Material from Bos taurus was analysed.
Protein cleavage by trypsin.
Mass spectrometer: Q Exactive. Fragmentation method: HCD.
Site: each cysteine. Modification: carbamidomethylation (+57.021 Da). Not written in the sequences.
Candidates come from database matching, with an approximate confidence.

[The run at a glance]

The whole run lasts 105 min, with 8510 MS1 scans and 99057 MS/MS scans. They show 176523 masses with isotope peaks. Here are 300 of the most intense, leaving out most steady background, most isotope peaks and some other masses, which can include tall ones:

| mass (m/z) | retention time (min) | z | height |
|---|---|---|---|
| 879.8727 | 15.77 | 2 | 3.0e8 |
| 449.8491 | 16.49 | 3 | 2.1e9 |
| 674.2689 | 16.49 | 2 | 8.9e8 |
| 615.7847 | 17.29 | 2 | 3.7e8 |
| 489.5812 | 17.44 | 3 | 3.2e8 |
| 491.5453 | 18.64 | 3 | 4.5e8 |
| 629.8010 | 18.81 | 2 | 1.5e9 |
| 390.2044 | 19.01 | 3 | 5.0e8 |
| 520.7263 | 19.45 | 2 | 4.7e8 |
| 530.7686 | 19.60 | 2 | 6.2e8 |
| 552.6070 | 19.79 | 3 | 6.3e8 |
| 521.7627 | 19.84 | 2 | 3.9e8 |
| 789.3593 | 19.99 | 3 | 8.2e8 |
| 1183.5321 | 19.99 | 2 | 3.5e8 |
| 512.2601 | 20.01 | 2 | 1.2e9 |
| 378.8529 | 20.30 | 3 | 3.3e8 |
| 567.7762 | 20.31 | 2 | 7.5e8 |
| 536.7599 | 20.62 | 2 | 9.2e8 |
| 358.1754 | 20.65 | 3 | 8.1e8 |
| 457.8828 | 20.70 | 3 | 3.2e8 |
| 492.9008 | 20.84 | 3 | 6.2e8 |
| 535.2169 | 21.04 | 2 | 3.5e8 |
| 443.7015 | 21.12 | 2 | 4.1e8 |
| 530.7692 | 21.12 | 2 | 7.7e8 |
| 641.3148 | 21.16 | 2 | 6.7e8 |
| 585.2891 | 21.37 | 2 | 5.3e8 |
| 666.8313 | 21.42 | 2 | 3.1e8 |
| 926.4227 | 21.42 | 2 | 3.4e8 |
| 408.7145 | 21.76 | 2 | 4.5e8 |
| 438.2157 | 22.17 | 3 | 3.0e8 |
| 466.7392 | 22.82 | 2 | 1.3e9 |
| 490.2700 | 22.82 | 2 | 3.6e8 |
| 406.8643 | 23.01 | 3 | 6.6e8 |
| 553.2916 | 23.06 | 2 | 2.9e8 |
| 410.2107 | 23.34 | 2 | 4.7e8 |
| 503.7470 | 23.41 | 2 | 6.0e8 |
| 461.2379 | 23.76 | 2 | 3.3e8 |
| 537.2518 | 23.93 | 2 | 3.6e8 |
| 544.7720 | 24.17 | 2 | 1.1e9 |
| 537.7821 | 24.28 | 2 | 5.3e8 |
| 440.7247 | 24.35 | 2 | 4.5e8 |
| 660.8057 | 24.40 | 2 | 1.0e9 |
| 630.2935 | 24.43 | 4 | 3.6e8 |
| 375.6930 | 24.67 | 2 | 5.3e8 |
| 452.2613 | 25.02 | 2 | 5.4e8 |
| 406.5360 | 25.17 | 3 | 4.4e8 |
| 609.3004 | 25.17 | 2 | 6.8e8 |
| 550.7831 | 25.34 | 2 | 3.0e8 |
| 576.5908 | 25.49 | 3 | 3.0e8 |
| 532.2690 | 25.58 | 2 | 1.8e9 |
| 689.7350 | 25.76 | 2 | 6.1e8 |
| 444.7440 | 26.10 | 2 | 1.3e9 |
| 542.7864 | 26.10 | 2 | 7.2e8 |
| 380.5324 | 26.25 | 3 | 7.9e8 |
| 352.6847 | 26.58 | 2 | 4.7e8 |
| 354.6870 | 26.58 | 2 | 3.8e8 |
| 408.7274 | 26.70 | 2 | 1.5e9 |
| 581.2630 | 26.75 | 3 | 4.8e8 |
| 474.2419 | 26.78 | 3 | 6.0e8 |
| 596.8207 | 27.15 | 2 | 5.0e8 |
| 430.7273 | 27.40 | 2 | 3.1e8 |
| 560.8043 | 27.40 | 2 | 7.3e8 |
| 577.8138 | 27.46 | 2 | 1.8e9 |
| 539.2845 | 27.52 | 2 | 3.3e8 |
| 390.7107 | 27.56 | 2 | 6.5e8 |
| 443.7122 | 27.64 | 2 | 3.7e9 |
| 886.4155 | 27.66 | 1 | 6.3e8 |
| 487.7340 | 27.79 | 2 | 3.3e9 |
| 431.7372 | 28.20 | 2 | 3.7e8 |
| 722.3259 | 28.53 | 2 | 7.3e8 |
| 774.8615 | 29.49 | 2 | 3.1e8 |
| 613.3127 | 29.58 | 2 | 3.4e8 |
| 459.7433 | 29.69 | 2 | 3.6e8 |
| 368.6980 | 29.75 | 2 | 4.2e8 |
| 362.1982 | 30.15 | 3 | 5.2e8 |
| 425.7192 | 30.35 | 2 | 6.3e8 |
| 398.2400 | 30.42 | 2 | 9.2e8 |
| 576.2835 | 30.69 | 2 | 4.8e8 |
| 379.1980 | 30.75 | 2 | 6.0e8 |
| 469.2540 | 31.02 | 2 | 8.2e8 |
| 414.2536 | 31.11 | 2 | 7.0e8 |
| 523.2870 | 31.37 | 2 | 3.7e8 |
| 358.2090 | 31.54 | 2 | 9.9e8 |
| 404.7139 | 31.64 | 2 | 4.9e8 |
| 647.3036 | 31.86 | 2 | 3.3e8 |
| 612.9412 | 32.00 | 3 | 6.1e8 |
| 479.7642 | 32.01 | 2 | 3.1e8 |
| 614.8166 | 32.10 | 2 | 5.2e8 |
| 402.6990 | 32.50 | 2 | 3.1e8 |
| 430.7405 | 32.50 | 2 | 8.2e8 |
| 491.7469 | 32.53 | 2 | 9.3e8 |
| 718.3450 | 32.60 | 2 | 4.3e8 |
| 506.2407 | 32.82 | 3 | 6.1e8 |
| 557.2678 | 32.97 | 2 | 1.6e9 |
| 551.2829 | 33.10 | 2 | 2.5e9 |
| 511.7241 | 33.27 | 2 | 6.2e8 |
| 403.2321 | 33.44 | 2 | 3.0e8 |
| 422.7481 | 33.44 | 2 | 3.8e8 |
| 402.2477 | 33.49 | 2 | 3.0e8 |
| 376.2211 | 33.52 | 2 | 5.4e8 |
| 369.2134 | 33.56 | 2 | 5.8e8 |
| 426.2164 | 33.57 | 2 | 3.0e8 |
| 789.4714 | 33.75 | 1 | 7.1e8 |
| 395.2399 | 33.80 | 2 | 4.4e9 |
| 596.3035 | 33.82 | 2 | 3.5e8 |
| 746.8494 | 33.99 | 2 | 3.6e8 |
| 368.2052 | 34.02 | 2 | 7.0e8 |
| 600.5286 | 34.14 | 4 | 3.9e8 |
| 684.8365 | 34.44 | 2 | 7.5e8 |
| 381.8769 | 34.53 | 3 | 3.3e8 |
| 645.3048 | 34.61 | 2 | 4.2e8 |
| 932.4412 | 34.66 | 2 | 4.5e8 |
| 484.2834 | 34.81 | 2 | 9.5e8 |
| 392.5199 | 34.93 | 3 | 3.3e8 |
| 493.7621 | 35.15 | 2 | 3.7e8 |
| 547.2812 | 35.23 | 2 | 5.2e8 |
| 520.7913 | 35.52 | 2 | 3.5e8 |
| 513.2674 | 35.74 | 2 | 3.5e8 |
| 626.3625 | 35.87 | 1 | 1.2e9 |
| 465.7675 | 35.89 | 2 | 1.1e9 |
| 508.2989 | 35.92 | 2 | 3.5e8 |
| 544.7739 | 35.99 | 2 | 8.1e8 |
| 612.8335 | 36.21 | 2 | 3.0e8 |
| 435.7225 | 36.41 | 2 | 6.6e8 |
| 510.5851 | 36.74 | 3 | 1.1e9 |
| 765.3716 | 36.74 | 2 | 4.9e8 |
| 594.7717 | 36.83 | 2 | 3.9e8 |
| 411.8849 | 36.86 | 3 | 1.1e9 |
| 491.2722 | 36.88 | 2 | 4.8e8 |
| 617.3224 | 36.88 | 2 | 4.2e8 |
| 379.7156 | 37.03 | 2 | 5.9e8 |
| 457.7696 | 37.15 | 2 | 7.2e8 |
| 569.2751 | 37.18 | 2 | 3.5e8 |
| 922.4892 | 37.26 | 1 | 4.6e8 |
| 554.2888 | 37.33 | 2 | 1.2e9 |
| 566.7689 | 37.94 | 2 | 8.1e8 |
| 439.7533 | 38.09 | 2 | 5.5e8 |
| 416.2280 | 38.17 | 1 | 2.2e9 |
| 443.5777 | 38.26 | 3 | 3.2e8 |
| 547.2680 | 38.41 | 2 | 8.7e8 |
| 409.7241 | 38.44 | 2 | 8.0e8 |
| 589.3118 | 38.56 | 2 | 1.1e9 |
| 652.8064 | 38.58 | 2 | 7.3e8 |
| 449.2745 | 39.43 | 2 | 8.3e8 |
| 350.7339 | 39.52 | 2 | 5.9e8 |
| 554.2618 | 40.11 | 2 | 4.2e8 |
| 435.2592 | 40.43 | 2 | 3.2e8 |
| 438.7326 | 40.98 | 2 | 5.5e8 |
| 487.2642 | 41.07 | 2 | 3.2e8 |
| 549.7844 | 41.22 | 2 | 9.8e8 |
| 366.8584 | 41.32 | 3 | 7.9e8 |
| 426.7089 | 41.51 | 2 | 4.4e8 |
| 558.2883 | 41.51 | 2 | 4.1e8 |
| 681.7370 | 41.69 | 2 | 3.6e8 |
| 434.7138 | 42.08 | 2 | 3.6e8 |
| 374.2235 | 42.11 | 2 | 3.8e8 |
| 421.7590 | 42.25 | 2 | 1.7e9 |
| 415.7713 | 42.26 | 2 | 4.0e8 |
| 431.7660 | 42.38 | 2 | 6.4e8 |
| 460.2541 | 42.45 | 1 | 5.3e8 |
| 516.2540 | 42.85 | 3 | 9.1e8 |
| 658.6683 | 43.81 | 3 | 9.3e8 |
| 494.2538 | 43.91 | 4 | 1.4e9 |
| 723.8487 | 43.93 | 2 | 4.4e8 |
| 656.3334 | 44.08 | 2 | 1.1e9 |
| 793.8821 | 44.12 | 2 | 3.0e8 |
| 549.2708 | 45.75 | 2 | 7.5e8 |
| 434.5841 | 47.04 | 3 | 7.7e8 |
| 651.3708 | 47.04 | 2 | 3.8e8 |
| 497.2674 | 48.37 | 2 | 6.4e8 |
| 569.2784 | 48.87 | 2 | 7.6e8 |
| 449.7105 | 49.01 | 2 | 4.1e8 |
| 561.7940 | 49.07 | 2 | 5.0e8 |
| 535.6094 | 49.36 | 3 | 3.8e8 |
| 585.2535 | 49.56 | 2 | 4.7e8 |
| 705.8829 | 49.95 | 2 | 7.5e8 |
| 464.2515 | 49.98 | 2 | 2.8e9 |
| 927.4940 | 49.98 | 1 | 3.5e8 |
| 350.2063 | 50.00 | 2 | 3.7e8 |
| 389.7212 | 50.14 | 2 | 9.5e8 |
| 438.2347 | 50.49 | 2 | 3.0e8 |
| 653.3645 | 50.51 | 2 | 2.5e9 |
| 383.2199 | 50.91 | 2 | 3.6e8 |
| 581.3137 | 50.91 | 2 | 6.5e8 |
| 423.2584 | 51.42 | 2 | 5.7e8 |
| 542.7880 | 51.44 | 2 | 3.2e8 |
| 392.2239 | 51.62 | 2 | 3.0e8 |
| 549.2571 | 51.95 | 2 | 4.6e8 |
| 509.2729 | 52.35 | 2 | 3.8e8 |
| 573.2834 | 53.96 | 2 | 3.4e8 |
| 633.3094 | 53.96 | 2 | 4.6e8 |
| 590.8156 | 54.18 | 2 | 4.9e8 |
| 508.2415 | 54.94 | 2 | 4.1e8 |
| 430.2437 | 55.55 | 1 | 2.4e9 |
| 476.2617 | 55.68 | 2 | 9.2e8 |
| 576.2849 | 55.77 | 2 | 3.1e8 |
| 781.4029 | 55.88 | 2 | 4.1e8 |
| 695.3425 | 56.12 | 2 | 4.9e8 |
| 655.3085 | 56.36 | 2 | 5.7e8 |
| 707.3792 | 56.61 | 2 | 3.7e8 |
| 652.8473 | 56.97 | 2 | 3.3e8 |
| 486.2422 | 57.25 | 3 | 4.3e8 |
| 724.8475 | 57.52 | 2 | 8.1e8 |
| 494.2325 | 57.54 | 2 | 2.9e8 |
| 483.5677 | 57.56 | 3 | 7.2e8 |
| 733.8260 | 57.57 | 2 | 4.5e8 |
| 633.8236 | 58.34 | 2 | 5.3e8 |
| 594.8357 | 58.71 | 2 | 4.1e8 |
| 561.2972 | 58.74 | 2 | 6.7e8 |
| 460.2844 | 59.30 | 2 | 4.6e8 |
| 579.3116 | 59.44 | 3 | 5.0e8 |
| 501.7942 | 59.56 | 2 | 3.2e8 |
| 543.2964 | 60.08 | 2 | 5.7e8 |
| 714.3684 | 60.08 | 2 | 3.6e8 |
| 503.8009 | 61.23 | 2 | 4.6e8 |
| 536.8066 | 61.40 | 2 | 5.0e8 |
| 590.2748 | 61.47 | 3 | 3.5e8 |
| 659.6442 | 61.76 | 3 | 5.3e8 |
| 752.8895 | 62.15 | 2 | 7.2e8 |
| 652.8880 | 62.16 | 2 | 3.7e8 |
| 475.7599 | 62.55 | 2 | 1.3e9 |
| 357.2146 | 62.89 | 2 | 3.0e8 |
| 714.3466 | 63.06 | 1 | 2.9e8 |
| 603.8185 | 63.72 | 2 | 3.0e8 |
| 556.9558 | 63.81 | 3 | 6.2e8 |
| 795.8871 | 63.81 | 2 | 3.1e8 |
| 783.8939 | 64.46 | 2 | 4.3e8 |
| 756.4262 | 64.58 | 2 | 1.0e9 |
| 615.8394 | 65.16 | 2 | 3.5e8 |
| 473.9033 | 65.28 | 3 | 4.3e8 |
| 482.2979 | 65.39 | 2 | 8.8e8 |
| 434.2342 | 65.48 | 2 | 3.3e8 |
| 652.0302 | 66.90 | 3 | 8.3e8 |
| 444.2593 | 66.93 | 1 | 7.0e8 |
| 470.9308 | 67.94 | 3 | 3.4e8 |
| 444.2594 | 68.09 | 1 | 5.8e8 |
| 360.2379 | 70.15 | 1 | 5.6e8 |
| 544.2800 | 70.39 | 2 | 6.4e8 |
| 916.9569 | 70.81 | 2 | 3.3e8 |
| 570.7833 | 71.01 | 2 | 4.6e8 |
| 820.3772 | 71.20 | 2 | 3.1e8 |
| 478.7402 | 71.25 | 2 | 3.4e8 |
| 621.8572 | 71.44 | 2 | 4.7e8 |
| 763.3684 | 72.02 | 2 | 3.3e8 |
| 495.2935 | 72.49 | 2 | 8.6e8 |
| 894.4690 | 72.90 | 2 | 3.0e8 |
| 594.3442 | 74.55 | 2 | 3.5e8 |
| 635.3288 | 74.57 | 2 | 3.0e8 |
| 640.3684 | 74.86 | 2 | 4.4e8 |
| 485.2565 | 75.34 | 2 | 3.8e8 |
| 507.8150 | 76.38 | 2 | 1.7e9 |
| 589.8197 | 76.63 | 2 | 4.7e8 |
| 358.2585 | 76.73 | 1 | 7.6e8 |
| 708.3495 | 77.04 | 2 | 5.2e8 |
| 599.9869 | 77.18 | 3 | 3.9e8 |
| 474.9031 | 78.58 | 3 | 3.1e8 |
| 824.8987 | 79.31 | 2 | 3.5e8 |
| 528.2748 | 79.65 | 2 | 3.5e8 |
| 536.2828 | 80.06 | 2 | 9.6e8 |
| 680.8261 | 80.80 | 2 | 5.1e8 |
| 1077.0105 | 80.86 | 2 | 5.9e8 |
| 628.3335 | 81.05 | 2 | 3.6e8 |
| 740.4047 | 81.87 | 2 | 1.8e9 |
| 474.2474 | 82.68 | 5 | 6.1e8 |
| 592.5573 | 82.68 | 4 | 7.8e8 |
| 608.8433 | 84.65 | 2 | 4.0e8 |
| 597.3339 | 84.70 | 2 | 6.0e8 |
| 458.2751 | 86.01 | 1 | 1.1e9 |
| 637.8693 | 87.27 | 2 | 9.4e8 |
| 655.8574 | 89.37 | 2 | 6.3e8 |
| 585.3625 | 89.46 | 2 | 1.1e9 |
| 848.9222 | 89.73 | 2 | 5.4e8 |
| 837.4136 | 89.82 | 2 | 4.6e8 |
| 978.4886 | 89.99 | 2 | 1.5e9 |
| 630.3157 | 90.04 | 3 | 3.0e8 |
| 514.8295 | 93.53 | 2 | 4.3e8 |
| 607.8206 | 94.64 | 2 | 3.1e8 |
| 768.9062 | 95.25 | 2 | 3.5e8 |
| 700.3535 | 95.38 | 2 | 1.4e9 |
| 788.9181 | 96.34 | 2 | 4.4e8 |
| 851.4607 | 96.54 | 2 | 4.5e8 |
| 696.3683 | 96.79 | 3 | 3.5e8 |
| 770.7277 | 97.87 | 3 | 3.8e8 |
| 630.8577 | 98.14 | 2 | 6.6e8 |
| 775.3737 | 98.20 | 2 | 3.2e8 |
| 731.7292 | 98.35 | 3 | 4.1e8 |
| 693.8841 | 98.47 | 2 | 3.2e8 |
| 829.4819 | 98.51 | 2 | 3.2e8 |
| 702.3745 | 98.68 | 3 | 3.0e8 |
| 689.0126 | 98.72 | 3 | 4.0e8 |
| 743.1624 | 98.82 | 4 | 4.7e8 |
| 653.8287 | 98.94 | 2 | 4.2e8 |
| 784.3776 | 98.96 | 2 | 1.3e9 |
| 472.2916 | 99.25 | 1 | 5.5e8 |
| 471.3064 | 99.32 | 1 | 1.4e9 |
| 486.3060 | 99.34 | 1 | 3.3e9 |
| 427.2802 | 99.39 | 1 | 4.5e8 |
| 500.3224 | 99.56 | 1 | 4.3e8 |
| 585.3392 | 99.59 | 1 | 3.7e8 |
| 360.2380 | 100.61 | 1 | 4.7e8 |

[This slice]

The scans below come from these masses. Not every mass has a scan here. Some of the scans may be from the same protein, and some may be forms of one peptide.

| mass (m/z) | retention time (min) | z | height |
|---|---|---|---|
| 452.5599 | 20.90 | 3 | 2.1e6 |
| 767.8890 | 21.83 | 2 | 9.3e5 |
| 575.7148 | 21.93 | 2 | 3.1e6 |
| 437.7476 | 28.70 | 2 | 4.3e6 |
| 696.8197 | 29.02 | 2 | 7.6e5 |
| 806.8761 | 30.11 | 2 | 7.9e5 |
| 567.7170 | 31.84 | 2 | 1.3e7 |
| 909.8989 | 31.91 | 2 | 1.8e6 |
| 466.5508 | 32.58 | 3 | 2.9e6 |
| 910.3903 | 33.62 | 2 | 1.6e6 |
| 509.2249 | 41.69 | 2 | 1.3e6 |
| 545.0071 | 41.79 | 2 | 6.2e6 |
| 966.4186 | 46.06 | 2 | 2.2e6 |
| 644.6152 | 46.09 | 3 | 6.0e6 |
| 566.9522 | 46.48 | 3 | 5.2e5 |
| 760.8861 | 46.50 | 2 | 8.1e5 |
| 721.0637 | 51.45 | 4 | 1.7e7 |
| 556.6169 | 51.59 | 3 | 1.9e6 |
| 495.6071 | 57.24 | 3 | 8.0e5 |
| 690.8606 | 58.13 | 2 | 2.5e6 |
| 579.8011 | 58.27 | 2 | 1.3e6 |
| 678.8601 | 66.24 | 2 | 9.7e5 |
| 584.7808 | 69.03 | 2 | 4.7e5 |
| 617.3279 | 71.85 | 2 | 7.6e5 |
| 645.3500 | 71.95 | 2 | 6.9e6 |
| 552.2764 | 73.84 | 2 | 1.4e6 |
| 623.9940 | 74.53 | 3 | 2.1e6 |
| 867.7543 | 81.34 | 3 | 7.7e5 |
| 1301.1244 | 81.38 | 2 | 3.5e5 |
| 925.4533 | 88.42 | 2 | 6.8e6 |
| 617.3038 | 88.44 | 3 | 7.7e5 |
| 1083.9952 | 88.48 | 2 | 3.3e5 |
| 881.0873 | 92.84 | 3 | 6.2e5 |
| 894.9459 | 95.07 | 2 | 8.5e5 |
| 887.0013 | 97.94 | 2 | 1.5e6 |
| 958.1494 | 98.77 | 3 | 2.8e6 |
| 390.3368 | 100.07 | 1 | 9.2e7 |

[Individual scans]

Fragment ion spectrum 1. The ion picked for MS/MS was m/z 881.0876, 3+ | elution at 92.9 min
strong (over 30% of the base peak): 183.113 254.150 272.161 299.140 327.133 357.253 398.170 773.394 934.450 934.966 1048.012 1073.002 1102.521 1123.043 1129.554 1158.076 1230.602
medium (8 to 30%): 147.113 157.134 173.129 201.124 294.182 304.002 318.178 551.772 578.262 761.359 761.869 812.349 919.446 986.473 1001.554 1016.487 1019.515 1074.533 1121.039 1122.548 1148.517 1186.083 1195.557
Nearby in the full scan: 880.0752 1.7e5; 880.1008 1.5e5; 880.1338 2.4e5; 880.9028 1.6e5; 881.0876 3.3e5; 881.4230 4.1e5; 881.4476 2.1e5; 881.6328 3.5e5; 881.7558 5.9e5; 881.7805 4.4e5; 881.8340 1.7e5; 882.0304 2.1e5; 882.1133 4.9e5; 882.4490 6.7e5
Peptide call: YYAVNYPLRDGIDDESYEAIFK (prob. 90%)
Annotated peaks:
y1+ 147.113
y2+ 294.182
y8+ 986.473
y16++ 934.450
y18++ 1073.002
y19++ 1122.548
y20++ 1158.076
b2+ 327.133
b3+ 398.170
y21-H2O++ 1230.602
b13-H2O++ 761.869
a2+ 299.140
y19++ isotope 1123.043

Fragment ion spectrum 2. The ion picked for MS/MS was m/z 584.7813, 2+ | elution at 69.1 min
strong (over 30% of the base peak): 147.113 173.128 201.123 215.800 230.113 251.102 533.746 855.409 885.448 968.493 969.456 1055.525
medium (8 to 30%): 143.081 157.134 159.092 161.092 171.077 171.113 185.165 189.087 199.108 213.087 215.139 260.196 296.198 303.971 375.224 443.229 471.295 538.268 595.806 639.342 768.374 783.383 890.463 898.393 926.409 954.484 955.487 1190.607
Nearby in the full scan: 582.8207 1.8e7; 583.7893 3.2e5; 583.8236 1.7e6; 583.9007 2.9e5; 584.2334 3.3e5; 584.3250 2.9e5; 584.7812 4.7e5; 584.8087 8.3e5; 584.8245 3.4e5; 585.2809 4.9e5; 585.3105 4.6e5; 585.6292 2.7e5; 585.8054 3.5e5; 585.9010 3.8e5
Peptide call: DYDWITVEK (prob. 90%)
Annotated peaks:
y1+ 147.113
y3+ 375.224
y7+ 890.463
a2+ 251.102
imm(W) 159.092
Another precursor seems to contribute: LSISETYDLK, 2+, precursor 584.81. Ions: b2+ 201.123, y2+ 260.196, y6+ 768.374, y7+ 855.409, y8+ 968.493, y9+ 1055.525

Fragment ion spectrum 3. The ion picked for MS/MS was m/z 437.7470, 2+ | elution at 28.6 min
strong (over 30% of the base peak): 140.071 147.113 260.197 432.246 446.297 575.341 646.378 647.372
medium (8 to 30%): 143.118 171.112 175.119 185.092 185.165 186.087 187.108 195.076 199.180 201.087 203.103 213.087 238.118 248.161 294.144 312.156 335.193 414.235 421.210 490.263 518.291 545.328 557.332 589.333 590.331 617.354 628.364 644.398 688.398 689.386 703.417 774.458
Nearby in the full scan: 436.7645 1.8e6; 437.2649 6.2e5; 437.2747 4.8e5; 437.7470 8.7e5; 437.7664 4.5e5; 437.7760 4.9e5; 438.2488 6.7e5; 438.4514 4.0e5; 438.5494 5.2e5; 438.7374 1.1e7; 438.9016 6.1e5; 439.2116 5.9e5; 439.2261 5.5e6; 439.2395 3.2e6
Peptide call: ETVLPSTK (prob. 99%)
Annotated peaks:
y1+ 147.113
y2+ 248.161
y3+ 335.193
y4+ 432.246
y5+ 545.328
y6+ 644.398
y4-H2O+ 414.235
b2-H2O+ 213.087
b3-H2O+ 312.156
a2+ 203.103

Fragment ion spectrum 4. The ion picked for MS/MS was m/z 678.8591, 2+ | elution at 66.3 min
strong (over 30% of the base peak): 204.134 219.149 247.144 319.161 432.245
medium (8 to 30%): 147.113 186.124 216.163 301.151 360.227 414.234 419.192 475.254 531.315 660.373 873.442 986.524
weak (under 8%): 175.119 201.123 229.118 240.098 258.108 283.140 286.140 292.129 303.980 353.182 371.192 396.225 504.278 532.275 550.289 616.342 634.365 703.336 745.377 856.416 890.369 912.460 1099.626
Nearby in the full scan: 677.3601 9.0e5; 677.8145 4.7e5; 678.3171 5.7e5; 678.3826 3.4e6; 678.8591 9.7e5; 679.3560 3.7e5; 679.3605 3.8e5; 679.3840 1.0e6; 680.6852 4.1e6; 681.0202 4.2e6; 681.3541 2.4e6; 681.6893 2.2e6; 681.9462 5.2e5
Peptide call: EQLIQELQEAR (prob. 90%)
Annotated peaks:
y1+ 175.119
y5+ 616.342
y6+ 745.377
y7+ 873.442
y8+ 986.524
b2+ 258.108
b3+ 371.192
y7-NH3+ 856.416
b2-H2O+ 240.098
b3-H2O+ 353.182

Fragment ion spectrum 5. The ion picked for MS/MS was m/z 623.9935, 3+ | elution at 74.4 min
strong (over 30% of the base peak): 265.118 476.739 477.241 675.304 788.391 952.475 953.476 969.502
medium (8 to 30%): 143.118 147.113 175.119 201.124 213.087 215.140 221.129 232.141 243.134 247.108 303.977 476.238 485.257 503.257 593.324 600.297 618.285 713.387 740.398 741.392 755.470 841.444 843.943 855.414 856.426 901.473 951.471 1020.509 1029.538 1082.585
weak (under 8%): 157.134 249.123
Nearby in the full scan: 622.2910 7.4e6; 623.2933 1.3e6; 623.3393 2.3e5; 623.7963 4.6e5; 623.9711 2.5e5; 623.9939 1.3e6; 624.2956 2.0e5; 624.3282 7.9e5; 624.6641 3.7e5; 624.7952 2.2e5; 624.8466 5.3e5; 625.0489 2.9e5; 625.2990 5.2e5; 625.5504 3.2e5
Peptide call: KQEVDLQQLIGDAQER (prob. 99%)
Annotated peaks:
y1+ 175.119
y4+ 503.257
y5+ 618.285
y6+ 675.304
y7+ 788.391
y8+ 901.473
y9+ 1029.538
b5+ 600.297
b6+ 713.387
b7+ 841.444
b8+ 969.502
b8++ 485.257
b9+ 1082.585
b8-NH3+ 952.475
b8-NH3++ 476.739

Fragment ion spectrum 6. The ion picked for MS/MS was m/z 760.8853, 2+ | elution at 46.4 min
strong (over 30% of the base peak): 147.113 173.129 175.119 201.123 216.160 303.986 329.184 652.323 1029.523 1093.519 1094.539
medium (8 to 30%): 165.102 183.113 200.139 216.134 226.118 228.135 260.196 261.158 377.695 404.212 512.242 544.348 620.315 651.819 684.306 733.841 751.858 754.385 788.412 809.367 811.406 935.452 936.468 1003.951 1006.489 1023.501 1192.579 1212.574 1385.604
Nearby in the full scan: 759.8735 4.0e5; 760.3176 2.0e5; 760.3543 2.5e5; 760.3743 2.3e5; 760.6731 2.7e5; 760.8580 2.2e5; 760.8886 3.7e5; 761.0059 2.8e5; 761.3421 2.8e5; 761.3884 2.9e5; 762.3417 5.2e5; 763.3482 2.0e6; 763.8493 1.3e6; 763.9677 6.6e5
Peptide call: TVQVSAM[+15.9949]EDGNIIK (prob. 99%)
Annotated peaks:
y1+ 147.113
y2+ 260.196
y5+ 544.348
y7+ 788.412
y8+ 935.452
y9+ 1006.489
y10+ 1093.519
y11+ 1192.579
b2+ 201.123
b3+ 329.184
y10-CH4SO+ 1029.523
y12-H2O++ 651.819
y12-NH3++ 652.323
b2-H2O+ 183.113
a2+ 173.129
VQ-CO internal 200.139
VQ internal 228.135

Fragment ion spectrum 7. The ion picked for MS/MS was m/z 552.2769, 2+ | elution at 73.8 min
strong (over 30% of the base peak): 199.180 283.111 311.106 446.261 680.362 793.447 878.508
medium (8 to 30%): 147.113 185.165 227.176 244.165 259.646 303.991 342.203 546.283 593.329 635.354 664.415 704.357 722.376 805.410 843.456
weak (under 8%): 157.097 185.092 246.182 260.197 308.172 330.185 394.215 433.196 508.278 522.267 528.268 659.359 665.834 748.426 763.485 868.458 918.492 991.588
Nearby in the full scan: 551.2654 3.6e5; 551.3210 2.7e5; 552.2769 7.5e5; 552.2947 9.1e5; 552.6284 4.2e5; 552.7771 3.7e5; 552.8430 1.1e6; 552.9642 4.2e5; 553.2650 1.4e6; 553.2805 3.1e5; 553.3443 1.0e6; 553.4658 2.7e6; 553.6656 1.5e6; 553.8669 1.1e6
Peptide call: no reliable match
Some peaks fit a peptide that may have been co-isolated: HAHSILQFQFAEVK, 3+, precursor 552.30. Ions: y1+ 147.113, y2+ 246.182, b4+ 433.196, y4+ 446.261, y5+ 593.329, b6+ 659.359, y7+ 868.458

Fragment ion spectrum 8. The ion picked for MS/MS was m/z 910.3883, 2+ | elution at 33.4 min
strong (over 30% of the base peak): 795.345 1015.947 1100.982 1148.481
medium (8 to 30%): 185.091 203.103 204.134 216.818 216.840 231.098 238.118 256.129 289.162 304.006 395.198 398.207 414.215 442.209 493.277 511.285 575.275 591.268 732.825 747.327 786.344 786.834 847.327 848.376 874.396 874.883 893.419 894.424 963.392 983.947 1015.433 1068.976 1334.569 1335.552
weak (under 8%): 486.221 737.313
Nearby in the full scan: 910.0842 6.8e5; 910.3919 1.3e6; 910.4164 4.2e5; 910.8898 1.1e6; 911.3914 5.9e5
Peptide call: TEPSAWGQDTGDANAN[+0.9840]GK (prob. 70%) / TEPSAWGQDTGDAN[+0.9840]ANGK (prob. 15%) / none of these (prob. 15%)
Annotated peaks (top candidate):
y2+ 204.134
y6+ 575.275
y8+ 747.327
y9+ 848.376
y12+ 1148.481
y13+ 1334.569
y16++ 795.345
b2+ 231.098
b5+ 486.221
y16-H2O++ 786.344
y16-NH3++ 786.834
a2+ 203.103
PS internal 185.091
PSA-H2O internal 238.118
PSA internal 256.129
PSAW internal 442.209

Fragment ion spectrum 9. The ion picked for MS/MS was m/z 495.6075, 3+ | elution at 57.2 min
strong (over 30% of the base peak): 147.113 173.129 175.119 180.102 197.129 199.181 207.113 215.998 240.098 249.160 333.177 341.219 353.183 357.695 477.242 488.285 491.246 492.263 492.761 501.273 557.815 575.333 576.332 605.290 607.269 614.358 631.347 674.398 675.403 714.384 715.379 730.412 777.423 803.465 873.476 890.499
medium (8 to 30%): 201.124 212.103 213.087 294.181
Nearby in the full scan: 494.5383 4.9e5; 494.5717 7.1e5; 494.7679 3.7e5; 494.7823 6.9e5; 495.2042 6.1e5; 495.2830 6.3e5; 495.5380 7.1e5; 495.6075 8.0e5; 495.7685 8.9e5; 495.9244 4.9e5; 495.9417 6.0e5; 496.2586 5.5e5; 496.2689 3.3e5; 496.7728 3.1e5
Peptide call: EQLIQELQEARK (prob. 99%)
Annotated peaks:
y1+ 147.113
y5+ 631.347
y7+ 873.476
y8++ 501.273
y9++ 557.815
y10++ 614.358
y8-H2O++ 492.263
y8-NH3++ 492.761
b2-H2O+ 240.098
b3-H2O+ 353.183

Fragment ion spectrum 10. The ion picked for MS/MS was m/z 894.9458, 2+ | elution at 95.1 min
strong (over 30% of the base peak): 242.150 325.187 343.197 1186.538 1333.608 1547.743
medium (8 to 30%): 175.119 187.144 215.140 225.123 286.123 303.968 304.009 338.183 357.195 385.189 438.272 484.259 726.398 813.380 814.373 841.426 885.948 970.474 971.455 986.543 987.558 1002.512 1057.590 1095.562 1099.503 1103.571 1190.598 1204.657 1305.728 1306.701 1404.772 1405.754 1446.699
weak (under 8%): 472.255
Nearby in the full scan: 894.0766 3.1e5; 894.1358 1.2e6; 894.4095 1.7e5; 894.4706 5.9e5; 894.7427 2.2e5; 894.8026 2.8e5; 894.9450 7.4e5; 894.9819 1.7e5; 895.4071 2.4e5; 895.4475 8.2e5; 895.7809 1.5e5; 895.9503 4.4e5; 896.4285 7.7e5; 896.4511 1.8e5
Peptide call: IQTIFSEEDFQLYR (prob. 99%)
Annotated peaks:
y1+ 175.119
y2+ 338.183
y5+ 726.398
y6+ 841.426
y7+ 970.474
y8+ 1099.503
y9+ 1186.538
y10+ 1333.608
y11+ 1446.699
y12+ 1547.743
b2+ 242.150
b3+ 343.197
b2-NH3+ 225.123
b3-H2O+ 325.187
b4-H2O+ 438.272
prec-H2O++ 885.948
TI-CO internal 187.144
TI internal 215.140

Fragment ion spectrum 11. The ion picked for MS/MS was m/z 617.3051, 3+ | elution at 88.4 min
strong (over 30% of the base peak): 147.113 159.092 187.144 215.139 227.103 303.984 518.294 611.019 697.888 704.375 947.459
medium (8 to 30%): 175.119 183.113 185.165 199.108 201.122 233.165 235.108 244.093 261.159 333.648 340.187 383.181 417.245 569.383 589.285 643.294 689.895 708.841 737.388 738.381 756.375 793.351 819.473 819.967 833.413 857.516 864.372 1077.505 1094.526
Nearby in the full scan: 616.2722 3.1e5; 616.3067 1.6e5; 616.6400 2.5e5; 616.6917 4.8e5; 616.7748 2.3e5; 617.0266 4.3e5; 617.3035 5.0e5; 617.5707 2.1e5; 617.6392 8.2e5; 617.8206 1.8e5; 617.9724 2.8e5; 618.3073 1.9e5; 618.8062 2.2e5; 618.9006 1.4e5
Peptide call: TLSDPELFNEWTGNVK (prob. 99%)
Annotated peaks:
y1+ 147.113
y4+ 417.245
y5+ 518.294
y6+ 704.375
y7+ 833.413
y8+ 947.459
y9+ 1094.526
b2+ 215.139
b6+ 643.294
b7+ 756.375
y9-NH3+ 1077.505
y12-NH3++ 708.841
a2+ 187.144
LS-H2O internal 183.113
PE-CO internal 199.108
LS internal 201.122
PE internal 227.103
LF-CO internal 233.165
NE internal 244.093
LF internal 261.159
PEL internal 340.187
imm(W) 159.092

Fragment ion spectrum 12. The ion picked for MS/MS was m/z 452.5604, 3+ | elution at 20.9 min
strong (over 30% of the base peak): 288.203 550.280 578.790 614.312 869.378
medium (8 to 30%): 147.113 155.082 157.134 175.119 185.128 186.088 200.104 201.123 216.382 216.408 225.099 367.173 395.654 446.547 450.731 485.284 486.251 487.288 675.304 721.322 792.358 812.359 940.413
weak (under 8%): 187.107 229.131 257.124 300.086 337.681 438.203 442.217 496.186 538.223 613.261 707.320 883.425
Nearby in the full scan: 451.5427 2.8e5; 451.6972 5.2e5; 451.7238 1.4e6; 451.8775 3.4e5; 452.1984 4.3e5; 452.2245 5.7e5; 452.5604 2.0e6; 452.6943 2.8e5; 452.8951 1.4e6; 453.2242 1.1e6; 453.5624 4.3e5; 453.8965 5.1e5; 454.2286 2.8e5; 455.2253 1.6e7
Peptide call: GAAGGAAPEDRDLR (prob. 99%)
Annotated peaks:
y1+ 175.119
y2+ 288.203
y5++ 337.681
y7++ 450.731
y8++ 486.251
y10++ 550.280
y11++ 578.790
y12++ 614.312
b3+ 200.104
b4+ 257.124
y7-NH3+ 883.425
y7-NH3++ 442.217
b6-H2O+ 367.173
a4+ 229.131
AGG internal 186.088
PEDRD internal 613.261

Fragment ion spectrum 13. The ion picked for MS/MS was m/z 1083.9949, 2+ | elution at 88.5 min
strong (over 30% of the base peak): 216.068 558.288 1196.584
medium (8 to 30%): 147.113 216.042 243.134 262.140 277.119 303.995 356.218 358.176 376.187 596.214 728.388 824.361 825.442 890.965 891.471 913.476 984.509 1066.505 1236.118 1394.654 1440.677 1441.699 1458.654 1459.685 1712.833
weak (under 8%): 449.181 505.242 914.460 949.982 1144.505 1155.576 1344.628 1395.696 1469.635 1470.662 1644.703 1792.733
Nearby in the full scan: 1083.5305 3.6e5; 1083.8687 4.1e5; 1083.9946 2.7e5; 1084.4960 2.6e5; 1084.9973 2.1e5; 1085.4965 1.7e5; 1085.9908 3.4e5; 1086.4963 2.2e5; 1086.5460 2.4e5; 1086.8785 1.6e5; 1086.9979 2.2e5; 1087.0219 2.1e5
Peptide call: EFVFWDM[+15.9949]PDAGQGLPAQDK (prob. 99%)
Annotated peaks:
y1+ 147.113
y2+ 262.140
y5+ 558.288
y7+ 728.388
y9+ 913.476
y10+ 984.509
y12+ 1196.584
y14+ 1458.654
b2+ 277.119
b3+ 376.187
b6+ 824.361
y14-CH4SO+ 1394.654
b3-H2O+ 358.176
b4-H2O+ 505.242
FWD internal 449.181
FWDM[+15.9949] internal 596.214

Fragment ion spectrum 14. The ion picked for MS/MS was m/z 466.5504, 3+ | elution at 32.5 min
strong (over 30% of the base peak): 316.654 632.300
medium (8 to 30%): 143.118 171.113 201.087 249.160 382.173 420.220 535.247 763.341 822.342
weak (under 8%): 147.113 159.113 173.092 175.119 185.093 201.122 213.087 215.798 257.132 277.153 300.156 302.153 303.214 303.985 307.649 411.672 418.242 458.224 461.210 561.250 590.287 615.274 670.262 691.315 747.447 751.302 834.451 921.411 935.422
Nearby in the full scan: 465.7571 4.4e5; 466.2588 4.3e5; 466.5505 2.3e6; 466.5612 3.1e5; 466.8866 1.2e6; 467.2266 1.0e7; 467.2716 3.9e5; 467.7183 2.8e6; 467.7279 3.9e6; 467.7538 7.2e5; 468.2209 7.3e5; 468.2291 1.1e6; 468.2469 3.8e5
Peptide call: unassigned

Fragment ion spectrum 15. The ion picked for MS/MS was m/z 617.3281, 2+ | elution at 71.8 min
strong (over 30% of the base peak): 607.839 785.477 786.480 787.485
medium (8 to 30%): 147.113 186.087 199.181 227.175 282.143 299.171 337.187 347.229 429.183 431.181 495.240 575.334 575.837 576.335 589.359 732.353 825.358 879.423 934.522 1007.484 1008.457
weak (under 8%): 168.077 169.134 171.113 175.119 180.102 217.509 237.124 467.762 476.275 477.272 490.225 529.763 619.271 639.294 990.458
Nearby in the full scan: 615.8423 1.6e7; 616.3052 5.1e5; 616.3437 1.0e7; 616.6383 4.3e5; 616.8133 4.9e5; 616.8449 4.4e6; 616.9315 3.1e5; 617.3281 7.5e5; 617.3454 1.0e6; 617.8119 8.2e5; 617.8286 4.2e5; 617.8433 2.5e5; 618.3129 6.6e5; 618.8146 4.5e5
Peptide call: LIQFLEEEGR (prob. 99%)
Annotated peaks:
y1+ 175.119
y4+ 490.225
y5+ 619.271
y6+ 732.353
y7+ 879.423
y8+ 1007.484
b2+ 227.175
y8-NH3+ 990.458
y8-H2O++ 495.240
a2+ 199.181

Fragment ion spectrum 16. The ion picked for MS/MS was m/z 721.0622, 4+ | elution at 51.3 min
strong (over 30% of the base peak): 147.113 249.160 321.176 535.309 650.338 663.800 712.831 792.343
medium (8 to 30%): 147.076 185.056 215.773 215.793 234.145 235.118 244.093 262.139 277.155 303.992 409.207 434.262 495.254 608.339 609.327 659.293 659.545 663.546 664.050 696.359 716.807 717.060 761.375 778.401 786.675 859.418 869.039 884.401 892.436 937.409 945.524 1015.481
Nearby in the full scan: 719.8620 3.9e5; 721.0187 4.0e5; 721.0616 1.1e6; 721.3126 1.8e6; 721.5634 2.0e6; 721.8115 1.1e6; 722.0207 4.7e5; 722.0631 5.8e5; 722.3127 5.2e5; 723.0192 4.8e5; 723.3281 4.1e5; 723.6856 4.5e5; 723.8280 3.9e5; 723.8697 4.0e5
Peptide call: not identified

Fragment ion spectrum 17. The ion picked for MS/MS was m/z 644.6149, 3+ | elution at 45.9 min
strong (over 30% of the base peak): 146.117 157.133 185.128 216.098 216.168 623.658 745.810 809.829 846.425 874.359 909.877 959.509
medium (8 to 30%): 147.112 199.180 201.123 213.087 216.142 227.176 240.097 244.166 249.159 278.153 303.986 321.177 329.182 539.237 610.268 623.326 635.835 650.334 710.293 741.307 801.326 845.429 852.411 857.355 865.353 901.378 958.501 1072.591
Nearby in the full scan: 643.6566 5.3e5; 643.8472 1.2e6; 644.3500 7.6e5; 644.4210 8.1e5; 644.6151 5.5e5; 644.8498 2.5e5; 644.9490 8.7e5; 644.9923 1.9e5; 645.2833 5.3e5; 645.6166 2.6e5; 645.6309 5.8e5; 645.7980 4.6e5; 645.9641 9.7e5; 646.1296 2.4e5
Peptide call: LAEQAERYDDMATCMK (prob. 99%)
Annotated peaks:
y1+ 147.112
y2+ 278.153
y4+ 539.237
y5+ 610.268
y6+ 741.307
y11++ 710.293
y12++ 745.810
y13++ 809.829
y14++ 874.359
y15++ 909.877
b2+ 185.128
y13-NH3++ 801.326
y14-H2O++ 865.353
y15-NH3++ 901.378
a2+ 157.133

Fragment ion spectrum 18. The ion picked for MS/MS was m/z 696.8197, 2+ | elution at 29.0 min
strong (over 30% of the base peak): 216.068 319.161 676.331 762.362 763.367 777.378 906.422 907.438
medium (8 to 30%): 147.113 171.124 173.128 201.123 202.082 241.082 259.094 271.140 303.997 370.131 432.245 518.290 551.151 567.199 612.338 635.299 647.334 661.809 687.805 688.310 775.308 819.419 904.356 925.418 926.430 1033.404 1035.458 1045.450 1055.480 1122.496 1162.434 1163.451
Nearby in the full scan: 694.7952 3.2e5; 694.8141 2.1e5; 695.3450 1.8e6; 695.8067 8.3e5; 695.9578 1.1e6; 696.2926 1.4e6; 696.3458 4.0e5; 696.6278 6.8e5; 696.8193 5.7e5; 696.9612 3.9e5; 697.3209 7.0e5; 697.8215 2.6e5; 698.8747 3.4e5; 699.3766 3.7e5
Peptide call: VGNSEETPM[+15.9949]IGDK (prob. 99%)
Annotated peaks:
y1+ 147.113
y3+ 319.161
y4+ 432.245
y6+ 676.331
y7+ 777.378
y8+ 906.422
y9+ 1035.458
y10+ 1122.496
b3+ 271.140
y6-CH4SO+ 612.338
prec-NH3++ 688.310
Another precursor seems to contribute: KEEEEEEEEYDEGSNLK, 3+, precursor 695.96. Ions: y5+ 518.290, y6+ 647.334, y7+ 762.362, y8+ 925.418

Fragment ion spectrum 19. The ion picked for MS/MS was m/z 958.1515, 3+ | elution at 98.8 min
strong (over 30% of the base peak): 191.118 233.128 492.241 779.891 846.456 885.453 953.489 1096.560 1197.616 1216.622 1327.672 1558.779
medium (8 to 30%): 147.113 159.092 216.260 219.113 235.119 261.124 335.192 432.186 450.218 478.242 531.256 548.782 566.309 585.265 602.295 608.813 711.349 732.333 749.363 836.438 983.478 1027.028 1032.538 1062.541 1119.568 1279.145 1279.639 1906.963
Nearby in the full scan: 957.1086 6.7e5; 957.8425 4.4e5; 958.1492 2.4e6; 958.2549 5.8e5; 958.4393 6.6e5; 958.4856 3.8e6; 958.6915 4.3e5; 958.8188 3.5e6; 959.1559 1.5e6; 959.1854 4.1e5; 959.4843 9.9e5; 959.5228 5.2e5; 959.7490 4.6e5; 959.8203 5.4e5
Peptide call: AFPYGNVAFPHLPGSTPSWPSLVDTSK (prob. 99%)
Annotated peaks:
y1+ 147.113
y3+ 335.192
y4+ 450.218
y8+ 846.456
y9+ 1032.538
y10+ 1119.568
y11+ 1216.622
y11++ 608.813
y15+ 1558.779
y15++ 779.891
y16++ 836.438
y18++ 953.489
y19++ 1027.028
y23++ 1197.616
y24++ 1279.145
y25++ 1327.672
y25+++ 885.453
b2+ 219.113
b7+ 749.363
b7-NH3+ 732.333
a2+ 191.118
PY-CO internal 233.128
PH internal 235.119
PY internal 261.124
PYGN internal 432.186
PYGNV internal 531.256
PYGNVA internal 602.295
y24++ isotope 1279.639

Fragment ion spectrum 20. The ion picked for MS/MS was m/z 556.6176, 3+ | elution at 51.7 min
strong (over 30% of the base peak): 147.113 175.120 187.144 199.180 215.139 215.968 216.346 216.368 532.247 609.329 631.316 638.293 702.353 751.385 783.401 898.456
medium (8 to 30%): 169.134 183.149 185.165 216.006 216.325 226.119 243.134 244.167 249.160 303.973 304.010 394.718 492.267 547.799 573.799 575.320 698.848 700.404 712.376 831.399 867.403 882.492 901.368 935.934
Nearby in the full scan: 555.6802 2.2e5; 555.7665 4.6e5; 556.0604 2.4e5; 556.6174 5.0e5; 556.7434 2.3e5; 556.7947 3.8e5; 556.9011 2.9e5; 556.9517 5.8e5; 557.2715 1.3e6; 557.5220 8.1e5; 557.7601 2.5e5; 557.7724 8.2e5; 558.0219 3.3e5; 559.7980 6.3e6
Peptide call: AGPIAVQEAEAVDNQR (prob. 90%)
Annotated peaks:
y1+ 175.120
y4+ 532.247
y5+ 631.316
y6+ 702.353
y7+ 831.399
b3+ 226.119

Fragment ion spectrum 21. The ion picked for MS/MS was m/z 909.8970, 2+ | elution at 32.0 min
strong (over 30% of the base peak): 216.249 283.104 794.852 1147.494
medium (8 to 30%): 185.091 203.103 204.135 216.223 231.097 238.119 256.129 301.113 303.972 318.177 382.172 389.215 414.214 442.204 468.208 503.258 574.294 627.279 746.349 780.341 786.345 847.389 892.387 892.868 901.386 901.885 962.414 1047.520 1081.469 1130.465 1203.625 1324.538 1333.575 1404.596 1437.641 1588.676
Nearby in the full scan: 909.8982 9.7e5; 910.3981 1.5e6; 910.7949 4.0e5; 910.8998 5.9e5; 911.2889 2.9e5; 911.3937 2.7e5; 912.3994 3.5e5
Peptide call: TEPSAWGQDTGDANANGK (prob. 99%)
Annotated peaks:
y2+ 204.135
y3+ 318.177
y4+ 389.215
y5+ 503.258
y6+ 574.294
y8+ 746.349
y9+ 847.389
y10+ 962.414
y12+ 1147.494
y13+ 1333.575
y14+ 1404.596
y16+ 1588.676
y16++ 794.852
b2+ 231.097
b11+ 1130.465
y16-NH3++ 786.345
b5-H2O+ 468.208
a2+ 203.103
prec-NH3++ 901.386
PS internal 185.091
PSA-H2O internal 238.119
PSA internal 256.129
GQD internal 301.113
PSAW internal 442.204
prec-NH3++ isotope 901.885

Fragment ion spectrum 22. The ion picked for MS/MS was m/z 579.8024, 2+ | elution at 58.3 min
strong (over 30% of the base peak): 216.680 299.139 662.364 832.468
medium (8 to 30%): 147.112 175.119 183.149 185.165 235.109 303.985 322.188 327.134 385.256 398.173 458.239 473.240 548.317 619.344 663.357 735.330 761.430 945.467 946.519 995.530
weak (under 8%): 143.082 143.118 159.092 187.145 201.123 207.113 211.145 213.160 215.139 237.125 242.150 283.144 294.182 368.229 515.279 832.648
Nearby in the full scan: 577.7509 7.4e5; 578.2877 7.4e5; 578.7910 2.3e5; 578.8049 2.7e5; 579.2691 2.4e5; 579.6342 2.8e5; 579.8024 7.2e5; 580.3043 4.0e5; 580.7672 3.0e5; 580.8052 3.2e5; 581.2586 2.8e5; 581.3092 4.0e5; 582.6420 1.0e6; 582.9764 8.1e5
Peptide call: YYAVNYPLR (prob. 99%)
Annotated peaks:
y1+ 175.119
y3+ 385.256
y4+ 548.317
y5+ 662.364
y6+ 761.430
y7+ 832.468
y8+ 995.530
b2+ 327.134
b3+ 398.173
y3-NH3+ 368.229
a2+ 299.139
PL-CO internal 183.149
YA-CO internal 207.113
PL internal 211.145
YA internal 235.109

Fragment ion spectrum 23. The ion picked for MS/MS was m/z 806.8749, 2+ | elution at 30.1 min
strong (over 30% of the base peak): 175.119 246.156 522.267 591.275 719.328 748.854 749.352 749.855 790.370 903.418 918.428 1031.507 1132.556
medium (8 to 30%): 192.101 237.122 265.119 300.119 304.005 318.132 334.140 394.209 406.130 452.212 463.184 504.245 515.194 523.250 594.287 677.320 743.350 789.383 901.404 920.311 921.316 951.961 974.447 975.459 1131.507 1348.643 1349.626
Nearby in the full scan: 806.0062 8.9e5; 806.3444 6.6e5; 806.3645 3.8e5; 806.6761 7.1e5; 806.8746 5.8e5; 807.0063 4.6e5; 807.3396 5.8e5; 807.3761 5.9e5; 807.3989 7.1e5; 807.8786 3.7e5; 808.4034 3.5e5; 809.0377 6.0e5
Peptide call: YTSETLQAQSEEAR (prob. 99%)
Annotated peaks:
y1+ 175.119
y2+ 246.156
y4+ 504.245
y5+ 591.275
y6+ 719.328
y7+ 790.370
y8+ 918.428
y9+ 1031.507
y10+ 1132.556
y12+ 1348.643
b2+ 265.119
y8-NH3+ 901.404
b3-H2O+ 334.140
b4-H2O+ 463.184
b6-H2O+ 677.320
a2+ 237.122
TSE-H2O internal 300.119
TSE internal 318.132

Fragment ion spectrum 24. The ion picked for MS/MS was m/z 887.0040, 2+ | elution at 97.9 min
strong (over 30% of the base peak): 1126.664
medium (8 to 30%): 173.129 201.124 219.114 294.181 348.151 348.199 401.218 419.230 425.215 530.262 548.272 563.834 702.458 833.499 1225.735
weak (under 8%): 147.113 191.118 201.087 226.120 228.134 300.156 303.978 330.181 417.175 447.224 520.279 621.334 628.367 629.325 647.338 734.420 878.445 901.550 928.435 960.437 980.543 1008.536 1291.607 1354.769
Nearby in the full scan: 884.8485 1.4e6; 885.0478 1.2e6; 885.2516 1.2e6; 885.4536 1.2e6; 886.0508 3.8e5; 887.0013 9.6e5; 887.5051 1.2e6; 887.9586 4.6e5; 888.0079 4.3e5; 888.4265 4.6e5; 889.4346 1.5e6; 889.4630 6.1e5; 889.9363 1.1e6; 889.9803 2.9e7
Peptide call: SIFAEVPQAQPVLVFK (prob. 99%)
Annotated peaks:
y1+ 147.113
y2+ 294.181
y6+ 702.458
y8+ 901.550
y10+ 1126.664
y10++ 563.834
y11+ 1225.735
y12+ 1354.769
b2+ 201.124
b4+ 419.230
b5+ 548.272
b6+ 647.338
b3-H2O+ 330.181
b4-H2O+ 401.218
b5-H2O+ 530.262
b6-H2O+ 629.325
a2+ 173.129
a5+ 520.279
FA-CO internal 191.118
AE internal 201.087
FA internal 219.114
PQ internal 226.120
AEV internal 300.156
PQAQ internal 425.215
FAEV internal 447.224
PQAQPV internal 621.334

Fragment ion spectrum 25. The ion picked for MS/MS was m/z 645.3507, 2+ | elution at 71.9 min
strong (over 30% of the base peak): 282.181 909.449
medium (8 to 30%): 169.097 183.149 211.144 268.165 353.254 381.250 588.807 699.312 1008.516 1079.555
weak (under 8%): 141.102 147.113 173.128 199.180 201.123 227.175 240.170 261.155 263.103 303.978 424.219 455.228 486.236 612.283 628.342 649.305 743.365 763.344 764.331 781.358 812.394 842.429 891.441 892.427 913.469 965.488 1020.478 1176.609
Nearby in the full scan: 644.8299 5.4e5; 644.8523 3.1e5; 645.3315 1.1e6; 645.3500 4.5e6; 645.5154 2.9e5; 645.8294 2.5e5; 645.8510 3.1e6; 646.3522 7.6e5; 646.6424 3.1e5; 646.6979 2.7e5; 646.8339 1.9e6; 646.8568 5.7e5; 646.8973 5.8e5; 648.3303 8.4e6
Peptide call: LPAVPLSGMYNK (prob. 99%)
Annotated peaks:
y1+ 147.113
y2+ 261.155
y3+ 424.219
y5+ 612.283
y6+ 699.312
y7+ 812.394
y8+ 909.449
y8++ 455.228
y9+ 1008.516
y10+ 1079.555
y11+ 1176.609
y11++ 588.807
b2+ 211.144
b3+ 282.181
b4+ 381.250
y8-H2O+ 891.441
y8-NH3+ 892.427
a2+ 183.149
a4+ 353.254
PA-CO internal 141.102
PA internal 169.097
LS-CO internal 173.128
LS internal 201.123
PAV internal 268.165
PLSGM internal 486.236
PLSGMY internal 649.305

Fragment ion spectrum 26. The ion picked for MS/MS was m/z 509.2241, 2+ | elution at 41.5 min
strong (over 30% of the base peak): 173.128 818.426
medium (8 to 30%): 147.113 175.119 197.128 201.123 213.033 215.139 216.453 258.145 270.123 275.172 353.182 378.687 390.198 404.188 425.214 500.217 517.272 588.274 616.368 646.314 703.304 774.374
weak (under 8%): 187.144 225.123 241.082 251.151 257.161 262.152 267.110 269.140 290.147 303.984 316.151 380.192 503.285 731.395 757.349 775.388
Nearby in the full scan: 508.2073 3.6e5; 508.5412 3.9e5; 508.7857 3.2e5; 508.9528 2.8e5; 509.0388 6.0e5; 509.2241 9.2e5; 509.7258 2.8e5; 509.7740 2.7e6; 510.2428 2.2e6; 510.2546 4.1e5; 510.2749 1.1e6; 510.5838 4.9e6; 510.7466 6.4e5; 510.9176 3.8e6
Peptide call: QWDYYSR (prob. 90%)
Annotated peaks:
y1+ 175.119
y2+ 262.152
y3+ 425.214
y4+ 588.274
y5+ 703.304
prec-H2O++ 500.217

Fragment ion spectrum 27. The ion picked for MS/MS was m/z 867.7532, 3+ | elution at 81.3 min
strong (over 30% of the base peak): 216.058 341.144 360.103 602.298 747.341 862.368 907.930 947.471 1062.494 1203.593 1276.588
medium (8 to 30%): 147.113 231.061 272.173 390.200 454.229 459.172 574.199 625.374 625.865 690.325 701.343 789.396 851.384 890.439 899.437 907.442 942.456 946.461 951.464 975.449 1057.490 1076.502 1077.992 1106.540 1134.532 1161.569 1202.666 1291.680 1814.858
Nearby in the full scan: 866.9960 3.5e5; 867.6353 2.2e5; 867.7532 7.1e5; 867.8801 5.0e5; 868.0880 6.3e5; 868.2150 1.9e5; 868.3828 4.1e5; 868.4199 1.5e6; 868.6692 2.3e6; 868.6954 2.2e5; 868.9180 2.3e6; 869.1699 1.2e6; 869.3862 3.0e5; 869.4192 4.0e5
Peptide call: GDSTLQVSPGLNENLTIN[+0.9840]GGGWNEK (prob. 90%)
Annotated peaks:
y1+ 147.113
y3+ 390.200
y6+ 690.325
y7+ 747.341
y8+ 862.368
y9+ 975.449
y10+ 1076.502
y17++ 907.442
b7+ 701.343
b10+ 942.456

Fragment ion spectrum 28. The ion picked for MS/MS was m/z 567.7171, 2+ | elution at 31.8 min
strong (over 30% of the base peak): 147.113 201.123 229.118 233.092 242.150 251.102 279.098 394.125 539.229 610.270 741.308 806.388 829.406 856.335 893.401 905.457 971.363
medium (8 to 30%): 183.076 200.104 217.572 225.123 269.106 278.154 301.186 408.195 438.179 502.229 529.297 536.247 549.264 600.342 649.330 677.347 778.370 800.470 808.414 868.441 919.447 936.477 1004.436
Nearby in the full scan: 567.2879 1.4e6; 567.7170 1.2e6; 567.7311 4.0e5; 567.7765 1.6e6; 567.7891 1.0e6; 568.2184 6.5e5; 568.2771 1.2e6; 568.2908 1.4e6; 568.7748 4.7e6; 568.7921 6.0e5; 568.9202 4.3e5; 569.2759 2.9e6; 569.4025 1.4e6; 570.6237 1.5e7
Relative to scan 17, this peptide measures about 797.40 Da lighter. The peaks in common include that scan's y1+, y2+, y4+, y5+ and y6+.
Peptide call: YDDMATCMK (prob. 99%)
Annotated peaks:
y1+ 147.113
y2+ 278.154
y3+ 438.179
y4+ 539.229
y5+ 610.270
y6+ 741.308
y7+ 856.335
y8+ 971.363
b2+ 279.098
b3+ 394.125
a2+ 251.102

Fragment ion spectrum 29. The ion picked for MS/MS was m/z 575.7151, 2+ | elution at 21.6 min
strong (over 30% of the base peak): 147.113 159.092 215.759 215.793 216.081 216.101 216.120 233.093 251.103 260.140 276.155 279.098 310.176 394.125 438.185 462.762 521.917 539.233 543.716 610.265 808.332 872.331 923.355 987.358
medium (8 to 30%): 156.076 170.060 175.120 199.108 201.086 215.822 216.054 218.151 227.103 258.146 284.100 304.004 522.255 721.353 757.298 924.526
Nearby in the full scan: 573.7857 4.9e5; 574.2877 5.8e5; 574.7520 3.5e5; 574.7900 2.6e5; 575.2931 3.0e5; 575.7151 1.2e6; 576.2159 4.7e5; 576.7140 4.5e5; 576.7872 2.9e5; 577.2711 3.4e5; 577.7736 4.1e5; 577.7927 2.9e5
Relative to scan 28, this peptide measures about 16.00 Da heavier. Recurring here: scan 28's b2+, b3+, y1+, y3+, y4+ and y5+. Moved by the same mass: that scan's y6+ to 757.298, y7+ to 872.331, y8+ to 987.358.
Peptide call: YDDM[+15.9949]ATCMK (prob. 99%)
Annotated peaks:
y1+ 147.113
y3+ 438.185
y4+ 539.233
y5+ 610.265
y6+ 757.298
y7+ 872.331
y8+ 987.358
b2+ 279.098
b3+ 394.125
y2-H2O+ 260.140
y7-CH4SO+ 808.332
y8-CH4SO+ 923.355
a2+ 251.103
prec-CH4SO++ 543.716

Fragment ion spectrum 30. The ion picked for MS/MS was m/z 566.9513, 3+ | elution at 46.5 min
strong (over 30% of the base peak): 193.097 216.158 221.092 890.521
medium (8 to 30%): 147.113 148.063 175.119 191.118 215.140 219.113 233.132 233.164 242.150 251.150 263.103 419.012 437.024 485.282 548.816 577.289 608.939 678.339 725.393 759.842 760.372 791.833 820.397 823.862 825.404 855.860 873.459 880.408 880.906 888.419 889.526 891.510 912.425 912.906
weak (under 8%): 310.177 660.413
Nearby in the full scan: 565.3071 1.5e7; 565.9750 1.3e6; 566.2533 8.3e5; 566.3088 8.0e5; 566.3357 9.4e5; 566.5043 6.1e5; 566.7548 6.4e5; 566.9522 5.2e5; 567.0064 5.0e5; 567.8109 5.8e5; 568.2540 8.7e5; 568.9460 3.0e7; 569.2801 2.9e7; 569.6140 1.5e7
Peptide call: VEAVGNQIGEAVDNQR (prob. 60%) / none of these (prob. 40%)
Annotated peaks:
y1+ 175.119
y8+ 888.419

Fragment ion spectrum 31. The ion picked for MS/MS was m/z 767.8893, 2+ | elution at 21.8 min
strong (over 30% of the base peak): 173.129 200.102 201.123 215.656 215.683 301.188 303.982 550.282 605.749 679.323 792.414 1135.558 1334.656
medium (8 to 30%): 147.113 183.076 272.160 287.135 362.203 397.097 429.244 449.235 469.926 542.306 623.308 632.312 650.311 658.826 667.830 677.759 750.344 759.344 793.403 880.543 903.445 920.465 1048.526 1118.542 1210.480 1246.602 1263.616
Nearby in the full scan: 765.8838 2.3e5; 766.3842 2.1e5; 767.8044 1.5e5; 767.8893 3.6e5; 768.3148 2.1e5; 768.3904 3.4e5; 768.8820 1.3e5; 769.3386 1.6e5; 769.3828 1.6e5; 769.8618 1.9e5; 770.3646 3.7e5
Peptide call: TVAQSQQLETSSQK (prob. 99%)
Annotated peaks:
y1+ 147.113
y3+ 362.203
y4+ 449.235
y5+ 550.282
y6+ 679.323
y7+ 792.414
y8+ 920.465
y9+ 1048.526
y10+ 1135.558
y11+ 1263.616
y11++ 632.312
y12+ 1334.656
y12++ 667.830
b2+ 201.123
b3+ 272.160
y8-NH3+ 903.445
y11-H2O++ 623.308
y12-H2O++ 658.826
a2+ 173.129
AQ internal 200.102
AQS internal 287.135

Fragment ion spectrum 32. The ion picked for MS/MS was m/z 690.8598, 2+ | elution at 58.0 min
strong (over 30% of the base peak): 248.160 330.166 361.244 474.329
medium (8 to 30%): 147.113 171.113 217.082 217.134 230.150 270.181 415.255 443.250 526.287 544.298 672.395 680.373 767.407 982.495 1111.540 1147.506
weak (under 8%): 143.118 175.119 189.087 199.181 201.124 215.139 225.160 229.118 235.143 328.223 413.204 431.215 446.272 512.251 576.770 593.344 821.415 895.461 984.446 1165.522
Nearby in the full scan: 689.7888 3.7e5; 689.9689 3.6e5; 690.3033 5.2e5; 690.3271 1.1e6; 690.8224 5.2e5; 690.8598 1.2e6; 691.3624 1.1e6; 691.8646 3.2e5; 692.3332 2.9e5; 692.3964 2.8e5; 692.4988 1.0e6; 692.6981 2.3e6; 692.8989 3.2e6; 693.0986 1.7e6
Peptide call: GLVESQSSFGTLR (prob. 99%)
Annotated peaks:
y1+ 175.119
y4+ 446.272
y5+ 593.344
y6+ 680.373
y7+ 767.407
y8+ 895.461
y9+ 982.495
y10+ 1111.540
b2+ 171.113
b3+ 270.181
a2+ 143.118

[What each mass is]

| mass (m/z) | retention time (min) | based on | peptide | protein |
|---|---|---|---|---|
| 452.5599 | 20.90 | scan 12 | GAAGGAAPEDRDLR | FADD |
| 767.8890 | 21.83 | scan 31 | TVAQSQQLETSSQK | RFC3 |
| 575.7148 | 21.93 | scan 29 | YDDM[+15.9949]ATCMK | YWHAQ |
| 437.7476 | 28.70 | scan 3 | ETVLPSTK | FIP1L1 |
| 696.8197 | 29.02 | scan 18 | VGNSEETPM[+15.9949]IGDK | FKBP5 |
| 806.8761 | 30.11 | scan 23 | YTSETLQAQSEEAR | ISY1 |
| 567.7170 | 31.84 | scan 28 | YDDMATCMK | YWHAQ |
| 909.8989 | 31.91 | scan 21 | TEPSAWGQDTGDANANGK | MTDH |
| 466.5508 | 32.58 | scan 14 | no label | - |
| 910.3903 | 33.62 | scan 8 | TEPSAWGQDTGDANAN[+0.9840]GK (site uncertain) | MTDH |
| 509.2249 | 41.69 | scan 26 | QWDYYSR | FIP1L1 |
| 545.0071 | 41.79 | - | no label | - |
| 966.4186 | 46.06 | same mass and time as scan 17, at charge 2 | LAEQAERYDDMATCMK | YWHAQ |
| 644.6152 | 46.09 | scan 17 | LAEQAERYDDMATCMK | YWHAQ |
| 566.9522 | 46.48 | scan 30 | VEAVGNQIGEAVDNQR (uncertain) | CCDC8, if the peptide is right |
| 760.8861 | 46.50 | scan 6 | TVQVSAM[+15.9949]EDGNIIK | GSDME |
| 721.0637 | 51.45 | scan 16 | no label | - |
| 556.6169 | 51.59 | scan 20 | AGPIAVQEAEAVDNQR | CCDC8 |
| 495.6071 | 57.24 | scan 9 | EQLIQELQEARK | GRIPAP1 |
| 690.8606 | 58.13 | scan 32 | GLVESQSSFGTLR | GSDME |
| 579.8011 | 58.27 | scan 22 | YYAVNYPLR | HDAC1 |
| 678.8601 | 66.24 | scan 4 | EQLIQELQEAR | GRIPAP1 |
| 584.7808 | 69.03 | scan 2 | DYDWITVEK | SMC2 |
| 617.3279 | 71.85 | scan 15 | LIQFLEEEGR | CCDC8 |
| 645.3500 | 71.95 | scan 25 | LPAVPLSGMYNK | UBFD1 |
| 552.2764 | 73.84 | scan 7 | no label | - |
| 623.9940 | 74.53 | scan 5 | KQEVDLQQLIGDAQER | GSDME |
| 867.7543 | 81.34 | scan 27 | GDSTLQVSPGLNENLTIN[+0.9840]GGGWNEK | MTDH |
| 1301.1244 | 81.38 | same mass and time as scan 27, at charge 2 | GDSTLQVSPGLNENLTIN[+0.9840]GGGWNEK | MTDH |
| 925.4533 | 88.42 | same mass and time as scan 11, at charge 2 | TLSDPELFNEWTGNVK | GOT1 |
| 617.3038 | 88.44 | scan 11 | TLSDPELFNEWTGNVK | GOT1 |
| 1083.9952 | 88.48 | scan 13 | EFVFWDM[+15.9949]PDAGQGLPAQDK | GSDME |
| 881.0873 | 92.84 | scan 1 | YYAVNYPLRDGIDDESYEAIFK | HDAC1 |
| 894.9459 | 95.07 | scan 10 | IQTIFSEEDFQLYR | OGFOD3 |
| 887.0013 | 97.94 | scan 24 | SIFAEVPQAQPVLVFK | GOT1 |
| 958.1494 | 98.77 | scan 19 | AFPYGNVAFPHLPGSTPSWPSLVDTSK | FIP1L1 |
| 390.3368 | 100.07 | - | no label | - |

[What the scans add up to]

- Scans 1 and 22: 2 peptides of Histone deacetylase 1 (HDAC1, Q32PJ8). These scans cover residues 221-242 of its 482 residues.
- Scans 3, 19 and 26: 3 peptides of Pre-mRNA 3'-end-processing factor FIP1 (FIP1L1, A0AAA9SU47). These scans cover residues 248-255 and 388-421 of its 559 residues.
- Scans 4 and 9: 2 peptides of GRIP1 associated protein 1 (GRIPAP1, E1BPP9). These scans cover residues 404-415 of its 832 residues.
- Scans 5, 6, 13 and 32: 4 peptides of Gasdermin E (GSDME, E1BFC3). These scans cover residues 107-135, 190-203 and 262-280 of its 496 residues.
- Scans 8, 21 and 27: 2 peptides of Metadherin (MTDH, Q24JZ4). These scans cover residues 266-290 and 318-335 of its 583 residues.
- Scans 11 and 24: 2 peptides of Aspartate aminotransferase, cytoplasmic (GOT1, P33097). These scans cover residues 5-20 and 310-325 of its 413 residues.
- Scans 15 and 20: 2 peptides of Coiled-coil domain containing 8 (CCDC8, Q5BIM6). These scans cover residues 41-50 and 339-354 of its 518 residues. Scan 30 may belong here too.
- Scans 17, 28 and 29: 2 peptides of 14-3-3 protein theta (YWHAQ, Q3SZI4). These scans cover residues 12-27 of its 245 residues.